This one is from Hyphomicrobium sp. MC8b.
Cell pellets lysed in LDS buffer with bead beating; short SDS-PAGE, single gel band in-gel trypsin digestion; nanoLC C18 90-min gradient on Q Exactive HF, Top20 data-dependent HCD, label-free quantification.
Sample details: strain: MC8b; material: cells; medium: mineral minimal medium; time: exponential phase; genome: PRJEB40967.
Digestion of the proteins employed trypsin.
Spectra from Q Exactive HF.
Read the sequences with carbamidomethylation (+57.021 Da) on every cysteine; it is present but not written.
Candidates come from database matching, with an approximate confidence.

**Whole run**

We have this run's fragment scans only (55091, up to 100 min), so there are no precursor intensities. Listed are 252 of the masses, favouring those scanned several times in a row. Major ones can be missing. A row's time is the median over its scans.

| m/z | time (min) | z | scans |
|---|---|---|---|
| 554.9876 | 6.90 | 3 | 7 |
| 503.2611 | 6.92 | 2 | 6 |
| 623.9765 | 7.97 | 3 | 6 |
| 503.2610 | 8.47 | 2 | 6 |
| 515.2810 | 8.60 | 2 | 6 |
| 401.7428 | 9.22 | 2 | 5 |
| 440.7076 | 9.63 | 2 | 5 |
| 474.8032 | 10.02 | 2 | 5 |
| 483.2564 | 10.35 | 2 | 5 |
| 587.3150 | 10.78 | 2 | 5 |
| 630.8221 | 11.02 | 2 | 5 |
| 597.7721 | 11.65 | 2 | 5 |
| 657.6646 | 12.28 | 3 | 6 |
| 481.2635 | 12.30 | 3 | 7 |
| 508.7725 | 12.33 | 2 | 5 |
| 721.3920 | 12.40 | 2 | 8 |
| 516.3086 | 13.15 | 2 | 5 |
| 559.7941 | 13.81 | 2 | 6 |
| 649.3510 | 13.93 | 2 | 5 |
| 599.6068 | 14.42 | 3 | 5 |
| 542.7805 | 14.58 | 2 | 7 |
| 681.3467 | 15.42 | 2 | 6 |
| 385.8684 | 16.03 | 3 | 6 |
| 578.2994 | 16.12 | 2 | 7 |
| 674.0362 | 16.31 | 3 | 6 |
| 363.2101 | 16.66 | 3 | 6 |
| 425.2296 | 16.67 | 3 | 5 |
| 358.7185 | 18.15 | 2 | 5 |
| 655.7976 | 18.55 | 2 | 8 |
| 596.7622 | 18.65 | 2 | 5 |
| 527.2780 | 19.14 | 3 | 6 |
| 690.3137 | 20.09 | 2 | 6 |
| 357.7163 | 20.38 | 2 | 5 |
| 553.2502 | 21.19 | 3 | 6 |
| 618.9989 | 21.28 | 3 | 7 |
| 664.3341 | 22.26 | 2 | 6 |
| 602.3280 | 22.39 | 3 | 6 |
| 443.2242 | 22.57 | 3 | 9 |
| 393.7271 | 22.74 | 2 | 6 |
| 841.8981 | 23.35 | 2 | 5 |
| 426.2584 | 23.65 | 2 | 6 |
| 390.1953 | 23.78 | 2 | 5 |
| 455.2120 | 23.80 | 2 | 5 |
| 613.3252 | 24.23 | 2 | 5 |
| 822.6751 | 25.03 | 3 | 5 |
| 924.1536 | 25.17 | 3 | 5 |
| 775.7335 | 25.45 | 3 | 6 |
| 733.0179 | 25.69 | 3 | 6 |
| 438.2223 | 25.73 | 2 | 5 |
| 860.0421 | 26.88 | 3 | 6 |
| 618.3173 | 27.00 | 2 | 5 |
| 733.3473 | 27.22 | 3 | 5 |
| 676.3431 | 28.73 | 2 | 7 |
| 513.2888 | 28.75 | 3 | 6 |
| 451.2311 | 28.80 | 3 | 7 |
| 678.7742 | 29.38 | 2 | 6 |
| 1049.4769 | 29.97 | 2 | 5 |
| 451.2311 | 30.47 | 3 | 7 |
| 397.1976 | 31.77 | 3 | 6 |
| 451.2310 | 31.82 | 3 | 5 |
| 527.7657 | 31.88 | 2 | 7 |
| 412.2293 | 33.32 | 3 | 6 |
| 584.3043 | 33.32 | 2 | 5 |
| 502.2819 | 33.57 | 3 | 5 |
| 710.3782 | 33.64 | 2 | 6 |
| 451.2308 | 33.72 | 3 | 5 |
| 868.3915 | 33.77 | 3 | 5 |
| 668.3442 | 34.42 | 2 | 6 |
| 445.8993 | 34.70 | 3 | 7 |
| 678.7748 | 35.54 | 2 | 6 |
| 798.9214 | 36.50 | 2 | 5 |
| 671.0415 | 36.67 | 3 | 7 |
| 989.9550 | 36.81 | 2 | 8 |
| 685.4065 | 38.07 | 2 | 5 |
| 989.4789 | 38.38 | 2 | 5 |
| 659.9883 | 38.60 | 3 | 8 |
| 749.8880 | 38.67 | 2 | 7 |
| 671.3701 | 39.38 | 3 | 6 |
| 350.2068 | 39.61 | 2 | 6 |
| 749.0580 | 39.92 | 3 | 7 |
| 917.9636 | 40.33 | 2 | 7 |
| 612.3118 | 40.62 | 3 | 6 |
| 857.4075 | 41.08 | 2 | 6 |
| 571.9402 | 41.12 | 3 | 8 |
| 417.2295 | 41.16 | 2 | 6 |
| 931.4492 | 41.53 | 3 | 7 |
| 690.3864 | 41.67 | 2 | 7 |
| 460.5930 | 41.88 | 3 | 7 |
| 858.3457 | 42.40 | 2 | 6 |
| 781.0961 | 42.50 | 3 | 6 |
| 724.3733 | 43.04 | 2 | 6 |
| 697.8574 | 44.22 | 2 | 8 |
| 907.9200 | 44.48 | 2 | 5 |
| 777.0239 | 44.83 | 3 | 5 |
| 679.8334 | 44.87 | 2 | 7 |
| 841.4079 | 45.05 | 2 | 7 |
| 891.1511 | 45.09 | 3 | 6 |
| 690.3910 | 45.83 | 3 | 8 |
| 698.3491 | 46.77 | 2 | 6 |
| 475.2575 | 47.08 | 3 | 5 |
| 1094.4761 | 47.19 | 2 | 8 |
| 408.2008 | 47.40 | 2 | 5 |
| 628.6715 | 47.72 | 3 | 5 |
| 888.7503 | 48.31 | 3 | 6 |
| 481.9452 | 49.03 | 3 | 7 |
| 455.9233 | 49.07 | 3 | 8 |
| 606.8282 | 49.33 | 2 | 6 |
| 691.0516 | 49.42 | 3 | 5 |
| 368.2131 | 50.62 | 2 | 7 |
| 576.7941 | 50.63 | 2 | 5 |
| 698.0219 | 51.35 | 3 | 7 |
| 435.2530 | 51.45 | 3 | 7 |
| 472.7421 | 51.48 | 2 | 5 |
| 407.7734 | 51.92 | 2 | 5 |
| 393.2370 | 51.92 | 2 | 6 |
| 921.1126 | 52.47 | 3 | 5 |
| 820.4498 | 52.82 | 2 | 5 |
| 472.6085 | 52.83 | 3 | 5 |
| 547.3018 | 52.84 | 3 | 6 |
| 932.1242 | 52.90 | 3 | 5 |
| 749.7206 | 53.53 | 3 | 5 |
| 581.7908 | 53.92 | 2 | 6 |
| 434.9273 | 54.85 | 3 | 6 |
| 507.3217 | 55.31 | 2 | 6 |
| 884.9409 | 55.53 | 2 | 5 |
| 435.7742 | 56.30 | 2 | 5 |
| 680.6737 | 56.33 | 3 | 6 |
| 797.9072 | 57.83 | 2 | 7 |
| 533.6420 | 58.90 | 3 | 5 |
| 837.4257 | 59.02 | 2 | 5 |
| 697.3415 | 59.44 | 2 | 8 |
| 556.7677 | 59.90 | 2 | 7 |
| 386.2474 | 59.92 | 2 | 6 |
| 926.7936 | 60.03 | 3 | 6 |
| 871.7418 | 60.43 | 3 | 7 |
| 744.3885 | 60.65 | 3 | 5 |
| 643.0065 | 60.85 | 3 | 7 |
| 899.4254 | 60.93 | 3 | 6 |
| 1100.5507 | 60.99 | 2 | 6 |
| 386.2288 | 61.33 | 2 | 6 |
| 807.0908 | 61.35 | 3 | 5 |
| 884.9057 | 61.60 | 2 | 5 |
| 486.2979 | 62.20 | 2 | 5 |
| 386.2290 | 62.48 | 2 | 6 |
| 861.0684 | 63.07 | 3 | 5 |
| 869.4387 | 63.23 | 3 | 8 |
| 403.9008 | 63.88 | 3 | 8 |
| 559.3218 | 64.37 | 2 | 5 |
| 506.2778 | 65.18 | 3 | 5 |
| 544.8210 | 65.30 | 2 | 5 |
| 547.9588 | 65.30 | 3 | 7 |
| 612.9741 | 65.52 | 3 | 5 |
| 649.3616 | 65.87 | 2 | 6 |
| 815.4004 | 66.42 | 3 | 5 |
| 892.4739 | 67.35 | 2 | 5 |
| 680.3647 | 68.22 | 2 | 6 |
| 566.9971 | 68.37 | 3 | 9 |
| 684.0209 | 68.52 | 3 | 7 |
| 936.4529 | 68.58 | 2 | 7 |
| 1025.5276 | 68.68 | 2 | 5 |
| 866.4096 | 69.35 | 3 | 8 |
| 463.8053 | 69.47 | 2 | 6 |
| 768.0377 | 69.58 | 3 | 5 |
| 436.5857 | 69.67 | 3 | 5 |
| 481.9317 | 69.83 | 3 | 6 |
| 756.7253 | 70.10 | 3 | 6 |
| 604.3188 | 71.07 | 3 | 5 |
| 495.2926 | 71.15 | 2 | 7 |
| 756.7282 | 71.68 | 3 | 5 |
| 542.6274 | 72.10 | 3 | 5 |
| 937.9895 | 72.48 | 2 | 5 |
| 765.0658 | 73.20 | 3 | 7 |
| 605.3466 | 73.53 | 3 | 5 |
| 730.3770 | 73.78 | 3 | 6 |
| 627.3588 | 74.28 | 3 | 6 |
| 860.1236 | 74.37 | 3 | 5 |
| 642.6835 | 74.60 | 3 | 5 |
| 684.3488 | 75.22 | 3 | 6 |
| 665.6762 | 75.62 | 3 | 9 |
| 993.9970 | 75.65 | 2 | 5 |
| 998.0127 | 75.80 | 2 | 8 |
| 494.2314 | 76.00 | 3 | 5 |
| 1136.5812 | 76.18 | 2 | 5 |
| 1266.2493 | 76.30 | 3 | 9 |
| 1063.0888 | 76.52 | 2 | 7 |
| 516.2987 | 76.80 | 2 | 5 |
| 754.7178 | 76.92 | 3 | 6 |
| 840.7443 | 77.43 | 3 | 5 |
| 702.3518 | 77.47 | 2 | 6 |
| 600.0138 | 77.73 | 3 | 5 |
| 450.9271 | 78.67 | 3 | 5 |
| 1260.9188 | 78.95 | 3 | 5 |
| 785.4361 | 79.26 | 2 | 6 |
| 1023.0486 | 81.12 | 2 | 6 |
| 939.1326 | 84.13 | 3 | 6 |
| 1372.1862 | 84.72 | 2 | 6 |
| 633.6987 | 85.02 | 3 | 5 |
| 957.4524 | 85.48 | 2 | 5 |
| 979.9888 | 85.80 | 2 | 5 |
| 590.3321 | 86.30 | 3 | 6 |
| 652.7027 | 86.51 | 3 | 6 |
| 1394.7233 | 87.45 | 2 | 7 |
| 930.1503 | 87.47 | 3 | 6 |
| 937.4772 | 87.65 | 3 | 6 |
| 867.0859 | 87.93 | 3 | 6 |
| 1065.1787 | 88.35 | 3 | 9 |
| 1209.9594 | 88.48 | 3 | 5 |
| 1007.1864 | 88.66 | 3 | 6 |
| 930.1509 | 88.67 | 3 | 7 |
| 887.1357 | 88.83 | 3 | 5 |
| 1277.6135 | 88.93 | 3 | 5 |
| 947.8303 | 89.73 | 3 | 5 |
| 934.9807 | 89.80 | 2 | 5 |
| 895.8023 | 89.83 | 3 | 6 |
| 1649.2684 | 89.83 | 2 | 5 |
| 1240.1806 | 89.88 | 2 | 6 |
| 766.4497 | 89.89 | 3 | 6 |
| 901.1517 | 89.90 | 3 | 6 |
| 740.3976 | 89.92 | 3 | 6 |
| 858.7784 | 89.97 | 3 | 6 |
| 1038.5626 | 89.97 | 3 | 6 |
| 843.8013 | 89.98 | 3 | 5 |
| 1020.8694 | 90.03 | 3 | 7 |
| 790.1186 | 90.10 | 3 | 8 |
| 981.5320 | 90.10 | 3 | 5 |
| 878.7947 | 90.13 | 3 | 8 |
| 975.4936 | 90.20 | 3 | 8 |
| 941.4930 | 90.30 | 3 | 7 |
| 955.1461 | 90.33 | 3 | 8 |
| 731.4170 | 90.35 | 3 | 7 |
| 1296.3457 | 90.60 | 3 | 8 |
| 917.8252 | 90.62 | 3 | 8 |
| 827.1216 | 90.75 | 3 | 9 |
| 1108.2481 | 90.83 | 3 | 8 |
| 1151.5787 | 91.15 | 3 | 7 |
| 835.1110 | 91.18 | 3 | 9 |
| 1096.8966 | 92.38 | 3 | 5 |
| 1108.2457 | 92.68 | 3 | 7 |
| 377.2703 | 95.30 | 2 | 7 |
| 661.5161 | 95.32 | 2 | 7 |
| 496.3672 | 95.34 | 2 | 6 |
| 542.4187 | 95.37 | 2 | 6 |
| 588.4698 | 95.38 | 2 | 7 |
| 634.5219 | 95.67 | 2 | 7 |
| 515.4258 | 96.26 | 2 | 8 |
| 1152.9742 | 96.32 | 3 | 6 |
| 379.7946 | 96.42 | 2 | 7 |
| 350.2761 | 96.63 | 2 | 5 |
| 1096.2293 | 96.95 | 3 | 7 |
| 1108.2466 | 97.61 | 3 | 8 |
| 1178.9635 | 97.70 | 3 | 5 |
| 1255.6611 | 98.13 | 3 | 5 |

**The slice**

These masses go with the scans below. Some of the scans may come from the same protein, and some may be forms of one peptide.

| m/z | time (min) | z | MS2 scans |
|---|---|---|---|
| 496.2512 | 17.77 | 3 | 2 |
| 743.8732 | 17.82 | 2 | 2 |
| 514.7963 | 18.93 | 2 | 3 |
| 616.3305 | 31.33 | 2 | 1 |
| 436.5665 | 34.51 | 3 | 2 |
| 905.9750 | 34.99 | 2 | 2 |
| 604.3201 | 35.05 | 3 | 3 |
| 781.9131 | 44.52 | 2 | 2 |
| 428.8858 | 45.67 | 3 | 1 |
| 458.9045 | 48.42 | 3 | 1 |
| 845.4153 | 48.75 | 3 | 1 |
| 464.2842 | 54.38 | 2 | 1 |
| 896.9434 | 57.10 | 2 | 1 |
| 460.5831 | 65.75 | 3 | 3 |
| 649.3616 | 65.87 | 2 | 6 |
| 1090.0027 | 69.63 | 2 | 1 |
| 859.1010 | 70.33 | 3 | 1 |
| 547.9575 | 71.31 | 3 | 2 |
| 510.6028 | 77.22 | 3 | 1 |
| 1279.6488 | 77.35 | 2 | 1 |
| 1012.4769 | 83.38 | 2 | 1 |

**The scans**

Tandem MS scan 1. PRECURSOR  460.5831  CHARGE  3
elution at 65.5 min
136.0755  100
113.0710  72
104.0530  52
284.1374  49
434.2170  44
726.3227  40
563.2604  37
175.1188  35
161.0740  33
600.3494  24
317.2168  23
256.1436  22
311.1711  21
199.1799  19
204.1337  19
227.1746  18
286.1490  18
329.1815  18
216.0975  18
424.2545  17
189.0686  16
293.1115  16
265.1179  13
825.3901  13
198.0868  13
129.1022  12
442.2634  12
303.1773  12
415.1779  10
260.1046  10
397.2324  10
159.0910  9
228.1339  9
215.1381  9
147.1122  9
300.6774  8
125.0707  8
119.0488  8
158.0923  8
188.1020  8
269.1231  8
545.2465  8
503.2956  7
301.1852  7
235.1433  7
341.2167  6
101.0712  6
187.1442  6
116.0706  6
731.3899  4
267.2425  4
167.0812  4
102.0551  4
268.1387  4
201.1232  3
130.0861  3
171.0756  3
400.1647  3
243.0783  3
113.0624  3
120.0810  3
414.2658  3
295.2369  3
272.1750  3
Interpreted peaks: no ion series assigned
Peptide call: unassigned

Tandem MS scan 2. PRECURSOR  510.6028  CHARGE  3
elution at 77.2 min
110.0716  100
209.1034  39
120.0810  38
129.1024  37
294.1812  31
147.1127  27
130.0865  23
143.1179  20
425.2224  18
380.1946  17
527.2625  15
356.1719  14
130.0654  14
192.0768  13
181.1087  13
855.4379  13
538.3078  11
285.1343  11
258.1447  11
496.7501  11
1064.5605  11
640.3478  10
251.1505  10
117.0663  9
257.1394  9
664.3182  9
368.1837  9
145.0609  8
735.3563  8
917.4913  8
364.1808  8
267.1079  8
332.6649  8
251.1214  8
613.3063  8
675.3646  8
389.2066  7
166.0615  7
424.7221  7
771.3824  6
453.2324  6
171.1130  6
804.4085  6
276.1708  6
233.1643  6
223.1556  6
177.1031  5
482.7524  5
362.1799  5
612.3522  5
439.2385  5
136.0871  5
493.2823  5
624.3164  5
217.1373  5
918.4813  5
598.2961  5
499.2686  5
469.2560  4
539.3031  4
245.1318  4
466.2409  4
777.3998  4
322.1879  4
Interpreted peaks: y1 = 147.1127, y2 = 294.1812, y3 = 425.2224, y4 = 538.3078, y5 = 675.3646, y6 = 804.4085, y7 = 917.4913, y8 = 1064.5605, b2 = 145.0609, b3 = 258.1447, b5 = 466.2409, b6 = 613.3063, b8 = 855.4379, b9++ = 496.7501, y1-H2O = 129.1024, y1-NH3 = 130.0865, y2-H2O = 276.1708, a2 = 117.0663, internal GI-CO = 143.1179, internal GI = 171.1130, internal AH-CO = 181.1087, internal AH = 209.1034, internal LM-CO = 217.1373, internal HL-CO = 223.1556, internal LM = 245.1318, internal HL = 251.1505, internal HF-CO = 257.1394, internal EH = 267.1079, internal HF = 285.1343, internal IAH = 322.1879, internal AHF = 356.1719, internal LEH-H2O = 362.1799, internal LEH = 380.1946, internal IAHF = 469.2560, internal HFLE = 527.2625, immonium H = 110.0716, immonium F = 120.0810
Peptide call: SGIAHFLEHLMFK (confidence 99%)

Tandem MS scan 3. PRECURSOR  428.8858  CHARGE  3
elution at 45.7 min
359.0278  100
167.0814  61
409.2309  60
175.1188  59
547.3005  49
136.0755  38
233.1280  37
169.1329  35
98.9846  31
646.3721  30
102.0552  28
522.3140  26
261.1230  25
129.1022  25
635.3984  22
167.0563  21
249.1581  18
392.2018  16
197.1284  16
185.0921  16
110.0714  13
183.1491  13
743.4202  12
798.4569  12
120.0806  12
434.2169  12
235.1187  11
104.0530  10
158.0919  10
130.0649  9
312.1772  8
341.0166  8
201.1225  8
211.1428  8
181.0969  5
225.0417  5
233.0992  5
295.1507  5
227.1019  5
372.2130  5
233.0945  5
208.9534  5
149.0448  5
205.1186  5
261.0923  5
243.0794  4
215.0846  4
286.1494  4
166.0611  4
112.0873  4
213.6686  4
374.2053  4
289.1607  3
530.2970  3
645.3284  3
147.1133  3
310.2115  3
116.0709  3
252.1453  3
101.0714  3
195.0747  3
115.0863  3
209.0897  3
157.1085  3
Interpreted peaks: y1 = 175.1188, y2 = 312.1772, y3 = 409.2309, y3++ = 205.1186, y4 = 522.3140, y5 = 635.3984, y6 = 798.4569, b2 = 261.0923, y1-H2O = 157.1085, y1-NH3 = 158.0919, y2-NH3 = 295.1507, y3-NH3 = 392.2018, b2-H2O = 243.0794, a1 = 102.0552, a2 = 233.0945, internal PYI = 374.2053, immonium M = 104.0530, immonium H = 110.0714, immonium R-NH3 = 112.0873, immonium Y = 136.0755
Peptide call: EMEPYILPHR (confidence 99%)

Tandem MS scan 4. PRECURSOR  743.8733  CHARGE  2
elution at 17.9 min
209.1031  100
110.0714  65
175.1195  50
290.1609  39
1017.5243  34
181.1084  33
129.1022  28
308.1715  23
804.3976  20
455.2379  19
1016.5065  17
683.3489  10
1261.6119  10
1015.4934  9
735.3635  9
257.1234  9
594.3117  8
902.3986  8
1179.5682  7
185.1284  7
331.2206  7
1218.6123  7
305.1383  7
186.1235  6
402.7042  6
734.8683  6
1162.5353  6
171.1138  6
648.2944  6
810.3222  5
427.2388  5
Interpreted peaks: y1 = 175.1195, y2 = 331.2206, y6 = 804.3976, y6++ = 402.7042, y9 = 1179.5682, b2 = 209.1031, b3 = 308.1715, b4 = 455.2379, b6 = 683.3489, y7-NH3 = 902.3986, y8-NH3 = 1015.4934, y9-NH3 = 1162.5353, y10-NH3 = 1261.6119, b3-H2O = 290.1609, b11-NH3++ = 648.2944, a2 = 181.1084, precursor-H2O++ = 734.8683, precursor-NH3++ = 735.3635, internal AV = 171.1138, immonium H = 110.0714
Peptide call: HAVFIDQETDRR (confidence 99%)

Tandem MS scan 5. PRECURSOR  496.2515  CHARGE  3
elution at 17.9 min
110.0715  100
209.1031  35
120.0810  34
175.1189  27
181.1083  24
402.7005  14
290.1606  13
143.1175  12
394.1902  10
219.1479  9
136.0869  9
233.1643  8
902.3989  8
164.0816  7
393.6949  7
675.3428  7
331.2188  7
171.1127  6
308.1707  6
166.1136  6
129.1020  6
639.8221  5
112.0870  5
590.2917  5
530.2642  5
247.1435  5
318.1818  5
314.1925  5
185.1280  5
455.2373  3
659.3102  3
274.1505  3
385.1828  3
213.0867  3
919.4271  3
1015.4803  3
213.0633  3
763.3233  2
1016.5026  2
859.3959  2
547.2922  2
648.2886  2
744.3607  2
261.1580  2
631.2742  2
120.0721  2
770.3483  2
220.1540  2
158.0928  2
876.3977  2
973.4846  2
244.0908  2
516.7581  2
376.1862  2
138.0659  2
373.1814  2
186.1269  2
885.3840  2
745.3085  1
Same neutral mass as scan 4, at another charge and at about the same time. Recurring here: that scan's b2, b3, b4, y1, y2 and y6++.
Interpreted peaks: y1 = 175.1189, y2 = 331.2188, y2++ = 166.1136, y4 = 547.2922, y4++ = 274.1505, y6++ = 402.7005, y7 = 919.4271, y8++ = 516.7581, y9++ = 590.2917, y10++ = 639.8221, y11++ = 675.3428, b2 = 209.1031, b3 = 308.1707, b4 = 455.2373, y1-NH3 = 158.0928, y2-NH3 = 314.1925, y4-NH3 = 530.2642, y5-NH3 = 659.3102, y6-H2O++ = 393.6949, y6-NH3++ = 394.1902, y7-NH3 = 902.3989, y8-NH3 = 1015.4803, b3-H2O = 290.1606, a2 = 181.1083, internal AV-CO = 143.1175, internal AV = 171.1127, internal VF-CO = 219.1479, internal FI-CO = 233.1643, internal DQ = 244.0908, internal VF = 247.1435, internal FI = 261.1580, internal AVF = 318.1818, internal TDR = 373.1814, internal FID = 376.1862, immonium H = 110.0715, immonium R-NH3 = 112.0870, immonium F = 120.0810
Peptide call: HAVFIDQETDRR (confidence 99%)

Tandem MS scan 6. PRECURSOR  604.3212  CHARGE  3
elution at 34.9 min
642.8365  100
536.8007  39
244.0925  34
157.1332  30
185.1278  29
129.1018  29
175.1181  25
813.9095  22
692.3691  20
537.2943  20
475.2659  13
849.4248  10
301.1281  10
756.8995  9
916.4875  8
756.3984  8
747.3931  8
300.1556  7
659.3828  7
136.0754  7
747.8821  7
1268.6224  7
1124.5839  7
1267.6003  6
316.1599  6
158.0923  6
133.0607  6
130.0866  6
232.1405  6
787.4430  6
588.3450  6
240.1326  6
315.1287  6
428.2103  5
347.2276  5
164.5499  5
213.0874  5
Interpreted peaks: y1 = 175.1181, y2 = 232.1405, y5 = 475.2659, y6 = 588.3450, y7 = 659.3828, y8 = 787.4430, y9 = 916.4875, y10++ = 536.8007, y12++ = 642.8365, y13++ = 692.3691, y14++ = 756.3984, y15++ = 813.9095, y16++ = 849.4248, b2 = 185.1278, b3 = 300.1556, b4 = 428.2103, y1-NH3 = 158.0923, y3-NH3 = 316.1599, y14-H2O++ = 747.3931, y14-NH3++ = 747.8821, a2 = 157.1332, internal PD = 213.0874, internal DQ = 244.0925, internal ADQ = 315.1287, y14++ 13C = 756.8995
Peptide call: LADQVPDREQALAATGR (confidence 99%)

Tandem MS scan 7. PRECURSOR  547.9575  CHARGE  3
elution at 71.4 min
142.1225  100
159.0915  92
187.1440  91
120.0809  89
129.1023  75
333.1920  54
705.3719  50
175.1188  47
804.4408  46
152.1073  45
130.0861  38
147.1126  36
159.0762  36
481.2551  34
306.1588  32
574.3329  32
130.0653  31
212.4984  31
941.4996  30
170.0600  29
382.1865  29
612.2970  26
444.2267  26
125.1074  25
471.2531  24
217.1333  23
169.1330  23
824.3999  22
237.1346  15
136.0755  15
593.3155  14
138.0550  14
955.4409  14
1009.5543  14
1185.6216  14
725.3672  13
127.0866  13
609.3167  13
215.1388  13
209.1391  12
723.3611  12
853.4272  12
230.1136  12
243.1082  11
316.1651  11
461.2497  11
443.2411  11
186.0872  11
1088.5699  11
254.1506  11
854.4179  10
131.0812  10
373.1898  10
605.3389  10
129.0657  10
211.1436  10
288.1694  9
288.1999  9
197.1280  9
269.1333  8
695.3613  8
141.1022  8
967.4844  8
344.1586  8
Interpreted peaks: y1 = 147.1126, y2 = 333.1920, y3 = 461.2497, y4 = 574.3329, y5 = 705.3719, y6 = 804.4408, y7 = 941.4996, y7++ = 471.2531, y8 = 1088.5699, y9 = 1185.6216, y9++ = 593.3155, b2 = 215.1388, y1-H2O = 129.1023, y1-NH3 = 130.0861, y2-NH3 = 316.1651, y3-H2O = 443.2411, y3-NH3 = 444.2267, b2-H2O = 197.1280, b3-H2O = 254.1506, a2 = 187.1440, internal GA = 129.0657, internal TG-CO = 131.0812, internal TG = 159.0762, internal AN = 186.0872, internal HV-CO = 209.1391, internal TGA = 230.1136, internal HV = 237.1346, internal GAN = 243.1082, internal TGAN = 344.1586, internal MIQ = 373.1898, internal PFH = 382.1865, internal PFHV = 481.2551, internal PFHVM = 612.2970, immonium F = 120.0809, immonium W = 159.0915
Peptide call: LTGANPFHVMIQWK (confidence 99%)

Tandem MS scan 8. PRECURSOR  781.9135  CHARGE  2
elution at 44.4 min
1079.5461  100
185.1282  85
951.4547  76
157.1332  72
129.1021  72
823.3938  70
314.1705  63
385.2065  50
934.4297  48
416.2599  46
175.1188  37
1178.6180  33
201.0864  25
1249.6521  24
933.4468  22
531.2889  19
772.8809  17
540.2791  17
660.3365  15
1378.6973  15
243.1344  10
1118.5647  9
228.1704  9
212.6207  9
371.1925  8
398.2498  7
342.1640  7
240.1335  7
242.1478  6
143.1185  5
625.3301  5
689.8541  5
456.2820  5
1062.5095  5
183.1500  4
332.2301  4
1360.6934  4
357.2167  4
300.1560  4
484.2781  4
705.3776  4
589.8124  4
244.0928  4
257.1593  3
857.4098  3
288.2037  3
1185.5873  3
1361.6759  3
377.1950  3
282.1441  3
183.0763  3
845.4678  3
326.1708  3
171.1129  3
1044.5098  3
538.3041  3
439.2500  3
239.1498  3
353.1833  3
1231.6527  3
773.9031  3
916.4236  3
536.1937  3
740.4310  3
Interpreted peaks: y1 = 175.1188, y2 = 288.2037, y3 = 416.2599, y4 = 531.2889, y5 = 660.3365, y6 = 823.3938, y7 = 951.4547, y8 = 1079.5461, y8++ = 540.2791, y9 = 1178.6180, y9++ = 589.8124, y10 = 1249.6521, y10++ = 625.3301, y11 = 1378.6973, y11++ = 689.8541, b2 = 185.1282, b3 = 314.1705, b4 = 385.2065, b5 = 484.2781, b7 = 740.4310, y3-H2O = 398.2498, y7-H2O = 933.4468, y7-NH3 = 934.4297, y8-NH3 = 1062.5095, y10-H2O = 1231.6527, y11-H2O = 1360.6934, y11-NH3 = 1361.6759, a2 = 157.1332, a5 = 456.2820, internal AV-CO = 143.1185, internal AV = 171.1129, internal EA-H2O = 183.0763, internal EA = 201.0864, internal VK = 228.1704, internal QI = 242.1478, internal LE = 243.1344, internal DQ = 244.0928, internal KQ = 257.1593, internal EAV-H2O = 282.1441, internal EAV = 300.1560
Peptide call: ALEAVKQYEDQIR (confidence 99%)

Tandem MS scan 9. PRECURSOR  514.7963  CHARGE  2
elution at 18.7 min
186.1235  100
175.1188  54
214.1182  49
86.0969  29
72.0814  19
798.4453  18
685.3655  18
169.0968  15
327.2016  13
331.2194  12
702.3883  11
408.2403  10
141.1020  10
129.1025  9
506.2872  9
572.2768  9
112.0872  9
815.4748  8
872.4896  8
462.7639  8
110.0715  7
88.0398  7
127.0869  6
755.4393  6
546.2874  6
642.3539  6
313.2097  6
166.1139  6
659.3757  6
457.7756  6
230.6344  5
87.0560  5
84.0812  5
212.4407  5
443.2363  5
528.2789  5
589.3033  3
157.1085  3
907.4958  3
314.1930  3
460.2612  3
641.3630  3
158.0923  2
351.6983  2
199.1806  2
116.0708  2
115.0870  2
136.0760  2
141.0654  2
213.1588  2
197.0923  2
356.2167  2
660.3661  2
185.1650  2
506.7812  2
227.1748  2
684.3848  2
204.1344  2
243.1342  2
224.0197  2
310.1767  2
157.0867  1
Interpreted peaks: y1 = 175.1188, y2 = 331.2194, y3 = 460.2612, y4 = 589.3033, y5 = 702.3883, y5++ = 351.6983, y6 = 815.4748, y6++ = 408.2403, y7++ = 457.7756, b2 = 214.1182, b3 = 327.2016, y1-H2O = 157.1085, y1-NH3 = 158.0923, y2-H2O = 313.2097, y2-NH3 = 314.1930, y3-NH3 = 443.2363, y4-NH3 = 572.2768, y5-H2O = 684.3848, y5-NH3 = 685.3655, y6-NH3 = 798.4453, b2-NH3 = 197.0923, b3-NH3 = 310.1767, a1 = 87.0560, a2 = 186.1235, precursor-NH3++ = 506.2872, internal VI-CO = 185.1650, internal IL-CO = 199.1806, internal VI = 213.1588, internal IL = 227.1748, internal LE = 243.1342, internal ILE = 356.2167, internal LEER = 528.2789, immonium V = 72.0814, immonium L/I = 86.0969, immonium R-NH3 = 112.0872
Peptide call: NVILEERR (confidence 99%)

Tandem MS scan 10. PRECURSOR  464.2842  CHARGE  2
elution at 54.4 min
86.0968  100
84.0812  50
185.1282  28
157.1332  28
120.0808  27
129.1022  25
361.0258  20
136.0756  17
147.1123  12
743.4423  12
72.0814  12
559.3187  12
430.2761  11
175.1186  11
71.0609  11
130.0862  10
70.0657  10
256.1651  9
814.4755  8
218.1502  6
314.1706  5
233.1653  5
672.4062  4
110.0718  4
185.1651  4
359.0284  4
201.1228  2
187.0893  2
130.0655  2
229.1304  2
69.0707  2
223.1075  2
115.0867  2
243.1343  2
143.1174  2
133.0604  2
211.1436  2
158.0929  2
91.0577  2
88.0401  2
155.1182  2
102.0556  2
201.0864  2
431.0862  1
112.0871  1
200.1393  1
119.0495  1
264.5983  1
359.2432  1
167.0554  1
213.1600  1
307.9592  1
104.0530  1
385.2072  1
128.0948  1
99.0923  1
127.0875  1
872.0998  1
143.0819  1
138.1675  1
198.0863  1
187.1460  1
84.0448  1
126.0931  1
Interpreted peaks: y1 = 175.1186, y3 = 359.2432, y4 = 430.2761, y5 = 559.3187, y6 = 672.4062, y7 = 743.4423, y8 = 814.4755, b2 = 185.1282, b3 = 256.1651, y1-NH3 = 158.0929, y2-NH3 = 229.1304, a2 = 157.1332, internal AA-CO = 115.0867, internal AA = 143.0819, internal EA = 201.0864, internal LE = 243.1343, internal ALE = 314.1706, internal AALE = 385.2072, immonium E-H2O = 84.0448, immonium L/I = 86.0968, immonium E = 102.0556, immonium R-NH3 = 112.0871
Peptide call: IAALEALAR (confidence 98%)

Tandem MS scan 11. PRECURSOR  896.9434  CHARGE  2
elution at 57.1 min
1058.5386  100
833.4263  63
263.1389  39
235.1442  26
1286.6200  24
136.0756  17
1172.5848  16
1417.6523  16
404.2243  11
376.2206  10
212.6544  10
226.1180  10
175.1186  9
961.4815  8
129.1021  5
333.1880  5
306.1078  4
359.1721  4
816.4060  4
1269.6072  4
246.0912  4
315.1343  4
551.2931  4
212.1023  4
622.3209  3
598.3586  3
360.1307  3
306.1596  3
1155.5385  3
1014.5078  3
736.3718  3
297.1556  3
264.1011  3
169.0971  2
Interpreted peaks: y1 = 175.1186, y3 = 333.1880, y4 = 404.2243, y5 = 551.2931, y7 = 736.3718, y8 = 833.4263, y9 = 961.4815, y10 = 1058.5386, y11 = 1172.5848, y12 = 1286.6200, y13 = 1417.6523, b2 = 263.1389, b3 = 376.2206, y8-NH3 = 816.4060, y11-NH3 = 1155.5385, y12-NH3 = 1269.6072, a2 = 235.1442, internal NP = 212.1023, internal PQ = 226.1180, internal MN = 246.0912, internal IMN = 359.1721, internal MNN = 360.1307, immonium Y = 136.0756
Peptide call: VYIMNNPQPNAFATGR (confidence 99%)

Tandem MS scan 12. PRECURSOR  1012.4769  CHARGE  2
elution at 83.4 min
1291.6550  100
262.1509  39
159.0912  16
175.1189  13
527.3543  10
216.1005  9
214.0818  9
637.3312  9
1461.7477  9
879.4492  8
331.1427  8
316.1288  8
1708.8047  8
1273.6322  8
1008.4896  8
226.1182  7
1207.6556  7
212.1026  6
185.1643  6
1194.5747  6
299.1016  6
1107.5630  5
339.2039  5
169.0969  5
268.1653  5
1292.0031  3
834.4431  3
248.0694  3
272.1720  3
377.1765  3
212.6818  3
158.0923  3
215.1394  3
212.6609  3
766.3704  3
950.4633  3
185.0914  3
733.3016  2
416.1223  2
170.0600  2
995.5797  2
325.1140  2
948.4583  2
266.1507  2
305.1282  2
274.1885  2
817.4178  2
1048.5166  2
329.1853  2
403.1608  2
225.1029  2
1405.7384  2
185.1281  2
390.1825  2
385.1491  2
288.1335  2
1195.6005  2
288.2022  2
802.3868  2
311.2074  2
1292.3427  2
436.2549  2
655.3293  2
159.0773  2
Interpreted peaks: y1 = 175.1189, y2 = 262.1509, y3 = 377.1765, y5 = 637.3312, y6 = 766.3704, y7 = 879.4492, y8 = 1008.4896, y9 = 1107.5630, y11 = 1291.6550, y13 = 1461.7477, y15 = 1708.8047, b2 = 316.1288, b3 = 403.1608, b6 = 733.3016, y1-NH3 = 158.0923, y11-H2O = 1273.6322, y14-H2O++ = 802.3868, b3-H2O = 385.1491, a2 = 288.1335, internal PS = 185.0914, internal SC = 248.0694, internal GLP = 268.1653, internal CGL = 331.1427, internal PSVELE = 655.3293, immonium W = 159.0912
Peptide call: WESCGLPSVELEFLDSR (confidence 99%)

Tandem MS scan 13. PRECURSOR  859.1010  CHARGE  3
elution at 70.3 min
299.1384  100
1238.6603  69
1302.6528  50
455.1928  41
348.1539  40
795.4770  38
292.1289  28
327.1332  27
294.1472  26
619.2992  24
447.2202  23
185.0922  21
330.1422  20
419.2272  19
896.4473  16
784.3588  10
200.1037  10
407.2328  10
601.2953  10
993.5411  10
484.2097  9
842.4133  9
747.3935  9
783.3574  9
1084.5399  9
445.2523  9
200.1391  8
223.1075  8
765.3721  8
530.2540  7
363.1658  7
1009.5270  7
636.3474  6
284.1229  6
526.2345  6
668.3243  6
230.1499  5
Interpreted peaks: y2 = 294.1472, y3 = 407.2328, y12 = 1302.6528, b2 = 327.1332, b3 = 455.1928, b4 = 526.2345, b20++ = 1084.5399, y2-CH4SO = 230.1499, y12-CH4SO = 1238.6603, a2 = 299.1384, internal PGE = 284.1229, internal PSY-H2O = 330.1422, internal PSY = 348.1539, internal YQA = 363.1658
Peptide call: YYQAPSYVTAKPGEAEALDILM[Oxidation]K selected as M+1 (confidence 90%)

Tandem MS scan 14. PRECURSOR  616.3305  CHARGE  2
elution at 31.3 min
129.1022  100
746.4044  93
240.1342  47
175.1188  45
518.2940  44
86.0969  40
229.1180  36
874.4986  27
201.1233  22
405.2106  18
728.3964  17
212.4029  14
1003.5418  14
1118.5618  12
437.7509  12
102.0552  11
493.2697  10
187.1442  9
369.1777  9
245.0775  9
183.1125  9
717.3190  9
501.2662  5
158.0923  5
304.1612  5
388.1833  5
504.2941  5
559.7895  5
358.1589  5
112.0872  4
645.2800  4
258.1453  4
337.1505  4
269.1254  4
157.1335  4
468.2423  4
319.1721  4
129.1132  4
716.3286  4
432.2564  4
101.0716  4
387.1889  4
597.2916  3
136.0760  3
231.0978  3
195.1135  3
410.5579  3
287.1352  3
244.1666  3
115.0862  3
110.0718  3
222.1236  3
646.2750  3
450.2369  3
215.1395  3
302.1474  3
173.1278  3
Interpreted peaks: y1 = 175.1188, y2 = 304.1612, y3 = 405.2106, y4 = 518.2940, y6 = 746.4044, y7 = 874.4986, y7++ = 437.7509, y8 = 1003.5418, y9 = 1118.5618, y9++ = 559.7895, b2 = 229.1180, b3 = 358.1589, y1-NH3 = 158.0923, y2-NH3 = 287.1352, y3-NH3 = 388.1833, y4-NH3 = 501.2662, y6-H2O = 728.3964, y8-H2O++ = 493.2697, b4-H2O = 468.2423, b5-H2O = 597.2916, a2 = 201.1233, internal LT-CO = 187.1442, internal LT = 215.1395, internal TE = 231.0978, internal EK-H2O = 240.1342, internal DE = 245.0775, internal EK = 258.1453, internal EKE-H2O = 369.1777, internal EKE = 387.1889, immonium L/I = 86.0969, immonium E = 102.0552, immonium R-NH3 = 112.0872, immonium R = 129.1132
Peptide call: LDEKEVLTER (confidence 99%)

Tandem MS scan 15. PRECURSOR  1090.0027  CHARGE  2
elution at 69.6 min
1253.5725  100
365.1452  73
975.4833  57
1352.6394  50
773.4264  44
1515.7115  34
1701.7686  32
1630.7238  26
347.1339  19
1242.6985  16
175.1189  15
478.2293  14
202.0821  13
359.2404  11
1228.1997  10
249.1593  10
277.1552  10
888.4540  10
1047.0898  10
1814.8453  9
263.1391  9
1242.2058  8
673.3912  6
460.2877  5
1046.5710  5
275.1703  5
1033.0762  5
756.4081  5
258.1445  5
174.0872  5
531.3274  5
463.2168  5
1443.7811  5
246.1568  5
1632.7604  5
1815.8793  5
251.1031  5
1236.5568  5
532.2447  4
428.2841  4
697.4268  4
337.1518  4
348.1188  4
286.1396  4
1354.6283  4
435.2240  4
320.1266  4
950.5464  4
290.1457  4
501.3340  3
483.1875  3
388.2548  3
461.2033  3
Interpreted peaks: y1 = 175.1189, y2 = 246.1568, y3 = 359.2404, y4 = 460.2877, y5 = 531.3274, y7 = 773.4264, y8 = 888.4540, y9 = 975.4833, y11 = 1253.5725, y12 = 1352.6394, y13 = 1515.7115, y14 = 1630.7238, y15 = 1701.7686, y16 = 1814.8453, b2 = 202.0821, b3 = 365.1452, b4 = 478.2293, y11-NH3 = 1236.5568, b3-H2O = 347.1339, b3-NH3 = 348.1188, b4-NH3 = 461.2033, b5-NH3 = 532.2447, a2 = 174.0872, a3 = 337.1518, internal YL-CO = 249.1593, internal SY = 251.1031, internal YV = 263.1391, internal YL = 277.1552, internal SYLA = 435.2240, internal YLAD = 463.2168
Peptide call: NSYLADYVYDSDNQATLAR (confidence 99%)

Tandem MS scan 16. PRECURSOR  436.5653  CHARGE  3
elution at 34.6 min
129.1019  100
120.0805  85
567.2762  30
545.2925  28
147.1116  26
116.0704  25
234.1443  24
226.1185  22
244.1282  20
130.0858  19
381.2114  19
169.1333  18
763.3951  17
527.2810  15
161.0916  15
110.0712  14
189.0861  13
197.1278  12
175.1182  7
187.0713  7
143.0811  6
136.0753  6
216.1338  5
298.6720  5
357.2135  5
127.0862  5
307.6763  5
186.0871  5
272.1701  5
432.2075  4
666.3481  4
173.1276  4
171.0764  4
Interpreted peaks: y1 = 147.1116, y2 = 234.1443, y3 = 381.2114, y5 = 567.2762, y6 = 666.3481, y7 = 763.3951, b2 = 189.0861, b4 = 432.2075, b5 = 545.2925, y1-H2O = 129.1019, y1-NH3 = 130.0858, y2-H2O = 216.1338, b2-H2O = 171.0764, b5-H2O = 527.2810, a2 = 161.0916, internal PV-CO = 169.1333, internal GE = 187.0713, internal PV = 197.1278, internal DK = 244.1282, internal DKI = 357.2135, immonium F = 120.0805
Peptide call: STDKIPVGEFSK (confidence 99%)

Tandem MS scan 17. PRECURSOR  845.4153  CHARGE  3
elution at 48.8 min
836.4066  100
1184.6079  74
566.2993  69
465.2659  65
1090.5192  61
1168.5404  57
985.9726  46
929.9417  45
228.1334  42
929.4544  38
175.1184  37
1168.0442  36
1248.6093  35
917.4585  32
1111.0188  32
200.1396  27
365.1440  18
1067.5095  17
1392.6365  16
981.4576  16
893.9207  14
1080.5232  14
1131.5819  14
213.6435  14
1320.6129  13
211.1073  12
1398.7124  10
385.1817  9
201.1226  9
Interpreted peaks: y1 = 175.1184, y8++ = 465.2659, y10 = 1131.5819, y10++ = 566.2993, y14++ = 836.4066, y15++ = 893.9207, y17++ = 985.9726, y18++ = 1067.5095, y19++ = 1111.0188, y20++ = 1168.0442, b2 = 200.1396, y12-NH3 = 1392.6365, internal NSY = 365.1440, y20++ 13C = 1168.5404
Peptide call: AKNSYLADYVYDSDNQATLARR (confidence 90%)

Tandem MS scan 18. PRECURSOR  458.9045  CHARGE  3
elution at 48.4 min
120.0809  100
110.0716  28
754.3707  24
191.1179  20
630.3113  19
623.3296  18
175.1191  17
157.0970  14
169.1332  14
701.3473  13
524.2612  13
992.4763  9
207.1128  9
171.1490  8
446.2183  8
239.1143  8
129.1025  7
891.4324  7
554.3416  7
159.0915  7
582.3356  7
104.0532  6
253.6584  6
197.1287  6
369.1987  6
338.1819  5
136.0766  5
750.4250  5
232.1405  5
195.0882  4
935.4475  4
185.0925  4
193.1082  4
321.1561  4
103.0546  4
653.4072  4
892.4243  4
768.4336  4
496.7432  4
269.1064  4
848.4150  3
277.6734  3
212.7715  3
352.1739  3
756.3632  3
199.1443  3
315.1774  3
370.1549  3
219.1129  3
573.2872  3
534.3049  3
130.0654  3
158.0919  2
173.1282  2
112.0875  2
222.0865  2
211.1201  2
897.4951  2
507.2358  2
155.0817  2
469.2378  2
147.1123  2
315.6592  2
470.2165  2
Interpreted peaks: y1 = 175.1191, y2 = 338.1819, y3 = 524.2612, y4 = 623.3296, y5 = 754.3707, y6 = 891.4324, y6++ = 446.2183, y7 = 992.4763, y7++ = 496.7432, b2 = 185.0925, y1-NH3 = 158.0919, y2-NH3 = 321.1561, y3-NH3 = 507.2358, a2 = 157.0970, internal THM = 370.1549, internal PVVTH = 534.3049, immonium M = 104.0532, immonium H = 110.0716, immonium R-NH3 = 112.0875, immonium Y = 136.0766, immonium W = 159.0915
Peptide call: SPVVTHMVWYR (confidence 99%)

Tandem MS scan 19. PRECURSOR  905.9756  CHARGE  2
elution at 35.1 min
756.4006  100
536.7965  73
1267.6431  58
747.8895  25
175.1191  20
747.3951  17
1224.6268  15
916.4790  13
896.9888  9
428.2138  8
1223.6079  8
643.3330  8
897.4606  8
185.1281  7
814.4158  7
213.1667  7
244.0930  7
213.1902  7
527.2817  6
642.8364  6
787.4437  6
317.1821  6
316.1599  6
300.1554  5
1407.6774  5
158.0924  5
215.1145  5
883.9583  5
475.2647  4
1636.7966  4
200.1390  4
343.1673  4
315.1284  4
The same neutral mass as scan 6, at another charge and at about the same time. The peaks in common include scan 6's b4, y1, y5, y8, y9, y10++, y12++ and y14++.
Interpreted peaks: y1 = 175.1191, y5 = 475.2647, y8 = 787.4437, y9 = 916.4790, y10++ = 536.7965, y12++ = 642.8364, y14++ = 756.4006, b2 = 185.1281, b3 = 300.1554, b4 = 428.2138, b5 = 527.2817, b11 = 1223.6079, y1-NH3 = 158.0924, y2-NH3 = 215.1145, y3-NH3 = 316.1599, y12-NH3 = 1267.6431, y14-H2O++ = 747.3951, y14-NH3++ = 747.8895, precursor-NH3++ = 897.4606, internal DQ = 244.0930, internal ADQ = 315.1284, y12++ 13C = 643.3330
Peptide call: LADQVPDREQALAATGR (confidence 99%)

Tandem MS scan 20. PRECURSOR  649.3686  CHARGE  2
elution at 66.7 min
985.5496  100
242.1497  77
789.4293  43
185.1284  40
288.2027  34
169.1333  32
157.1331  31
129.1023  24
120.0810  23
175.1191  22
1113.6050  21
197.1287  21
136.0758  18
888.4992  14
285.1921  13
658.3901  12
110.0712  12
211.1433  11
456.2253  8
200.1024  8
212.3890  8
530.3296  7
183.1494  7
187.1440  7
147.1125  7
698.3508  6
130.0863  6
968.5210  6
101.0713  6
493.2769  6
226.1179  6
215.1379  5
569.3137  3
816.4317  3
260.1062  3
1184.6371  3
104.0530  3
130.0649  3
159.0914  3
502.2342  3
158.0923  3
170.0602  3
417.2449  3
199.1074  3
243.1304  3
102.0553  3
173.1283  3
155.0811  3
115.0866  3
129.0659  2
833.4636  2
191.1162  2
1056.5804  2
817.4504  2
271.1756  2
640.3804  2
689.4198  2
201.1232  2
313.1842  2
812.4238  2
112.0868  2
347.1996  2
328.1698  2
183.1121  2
Interpreted peaks: y1 = 175.1191, y2 = 288.2027, y3 = 417.2449, y4 = 530.3296, y5 = 658.3901, y6 = 789.4293, y7 = 888.4992, y8 = 985.5496, y8++ = 493.2769, y9 = 1056.5804, y10 = 1113.6050, y11 = 1184.6371, b2 = 185.1284, b3 = 242.1497, b4 = 313.1842, y1-NH3 = 158.0923, y2-NH3 = 271.1756, y5-H2O = 640.3804, y8-NH3 = 968.5210, a2 = 157.1331, a4 = 285.1921, internal AG = 129.0659, internal PV-CO = 169.1333, internal PV = 197.1287, internal AGA = 200.1024, internal GAP = 226.1179, internal MQ = 260.1062, internal PVM = 328.1698, internal PVMQ = 456.2253, internal MQLE = 502.2342, internal PVMQL = 569.3137, internal PVMQLE = 698.3508, immonium Q = 101.0713, immonium E = 102.0553, immonium M = 104.0530, immonium R-NH3 = 112.0868
Peptide call: LAGAPVMQLEIR (confidence 99%)

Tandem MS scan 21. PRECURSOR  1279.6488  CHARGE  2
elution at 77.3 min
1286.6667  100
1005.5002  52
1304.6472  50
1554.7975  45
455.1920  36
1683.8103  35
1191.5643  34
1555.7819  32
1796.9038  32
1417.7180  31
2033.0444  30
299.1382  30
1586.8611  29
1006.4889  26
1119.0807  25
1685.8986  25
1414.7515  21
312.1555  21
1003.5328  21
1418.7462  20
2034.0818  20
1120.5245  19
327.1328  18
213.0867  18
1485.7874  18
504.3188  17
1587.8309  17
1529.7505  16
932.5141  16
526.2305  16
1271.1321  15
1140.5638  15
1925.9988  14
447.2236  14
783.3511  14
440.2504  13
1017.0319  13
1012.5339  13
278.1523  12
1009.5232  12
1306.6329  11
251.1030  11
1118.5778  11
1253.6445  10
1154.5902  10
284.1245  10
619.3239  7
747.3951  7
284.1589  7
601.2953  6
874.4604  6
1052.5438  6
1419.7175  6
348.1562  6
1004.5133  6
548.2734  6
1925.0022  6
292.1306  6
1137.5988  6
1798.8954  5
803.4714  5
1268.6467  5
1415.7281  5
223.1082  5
Interpreted peaks: y2 = 278.1523, y4 = 504.3188, y7 = 803.4714, y8 = 932.5141, y9 = 1003.5328, y12 = 1286.6667, y13 = 1414.7515, y14 = 1485.7874, y15 = 1586.8611, y16 = 1685.8986, y19 = 2033.0444, y19++ = 1017.0319, y20++ = 1052.5438, b2 = 327.1328, b3 = 455.1920, b4 = 526.2305, y12-H2O = 1268.6467, a2 = 299.1382, precursor-NH3++ = 1271.1321, internal PGE = 284.1245, internal PSY = 348.1562, internal PSYV = 447.2236, internal PSYVT = 548.2734
Peptide call: YYQAPSYVTAKPGEAEALDILMK (confidence 99%)

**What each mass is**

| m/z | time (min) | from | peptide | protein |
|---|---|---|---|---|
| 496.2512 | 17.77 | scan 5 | HAVFIDQETDRR | - |
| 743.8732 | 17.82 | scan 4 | HAVFIDQETDRR | - |
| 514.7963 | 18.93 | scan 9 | NVILEERR | a variant or close relative of Zinc protease (A0A1I7NLN6) |
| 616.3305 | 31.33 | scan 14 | LDEKEVLTER | Zinc protease (A0A1I7NLN6) |
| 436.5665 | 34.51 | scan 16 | STDKIPVGEFSK | Zinc protease (A0A1I7NLN6) |
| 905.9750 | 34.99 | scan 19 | LADQVPDREQALAATGR | SSD domain-containing protein (A0A1I7NWS8) |
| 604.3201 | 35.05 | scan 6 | LADQVPDREQALAATGR | SSD domain-containing protein (A0A1I7NWS8) |
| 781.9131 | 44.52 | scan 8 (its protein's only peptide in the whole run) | ALEAVKQYEDQIR | Uncharacterized protein (N0BD64) (rests on one peptide) |
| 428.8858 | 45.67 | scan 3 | EMEPYILPHR | Rieske 2Fe-2S family protein (A0A1I7NBQ6) |
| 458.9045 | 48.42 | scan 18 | SPVVTHMVWYR | Zinc protease (A0A1I7NLN6) |
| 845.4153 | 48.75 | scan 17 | AKNSYLADYVYDSDNQATLARR | Zinc protease (A0A1I7NLN6) |
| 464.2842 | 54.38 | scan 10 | IAALEALAR | htpX |
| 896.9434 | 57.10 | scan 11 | VYIMNNPQPNAFATGR | htpX |
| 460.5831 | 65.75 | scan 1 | unknown | - |
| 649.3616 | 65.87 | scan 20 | LAGAPVMQLEIR | SSD domain-containing protein (A0A1I7NWS8) |
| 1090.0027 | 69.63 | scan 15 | NSYLADYVYDSDNQATLAR | Zinc protease (A0A1I7NLN6) |
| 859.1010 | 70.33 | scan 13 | YYQAPSYVTAKPGEAEALDILM[Oxidation]K selected as M+1 | Zinc protease (A0A1I7NLN6) |
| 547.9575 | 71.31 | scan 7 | LTGANPFHVMIQWK | SSD domain-containing protein (A0A1I7NWS8) |
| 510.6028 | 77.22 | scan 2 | SGIAHFLEHLMFK | Zinc protease (A0A1I7NLN6) |
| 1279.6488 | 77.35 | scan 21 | YYQAPSYVTAKPGEAEALDILMK | Zinc protease (A0A1I7NLN6) |
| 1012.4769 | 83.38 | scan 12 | WESCGLPSVELEFLDSR | Rieske 2Fe-2S family protein (A0A1I7NBQ6) |

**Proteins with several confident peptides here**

- Scans 2, 9, 13, 14, 15, 16, 17, 18 and 21: 8 peptides of Zinc protease (SAMN04488557_2613, A0A1I7NLN6, Hyphomicrobium facile) or of its close relatives.
- Scans 3 and 12: 2 peptides of Rieske 2Fe-2S family protein (SAMN04488557_1479, A0A1I7NBQ6, Hyphomicrobium facile). These scans cover residues 165-174 and 247-263 of its 426 residues.
- Scans 6, 7, 19 and 20: 3 peptides of SSD domain-containing protein (SAMN04488557_4145, A0A1I7NWS8, Hyphomicrobium facile). These scans cover residues 211-222, 444-460 and 465-478 of its 770 residues.
- Scans 10 and 11: 2 peptides of Protease HtpX homolog (htpX, A0A1I7NU00, Hyphomicrobium facile). These scans cover residues 89-104 and 277-285 of its 319 residues.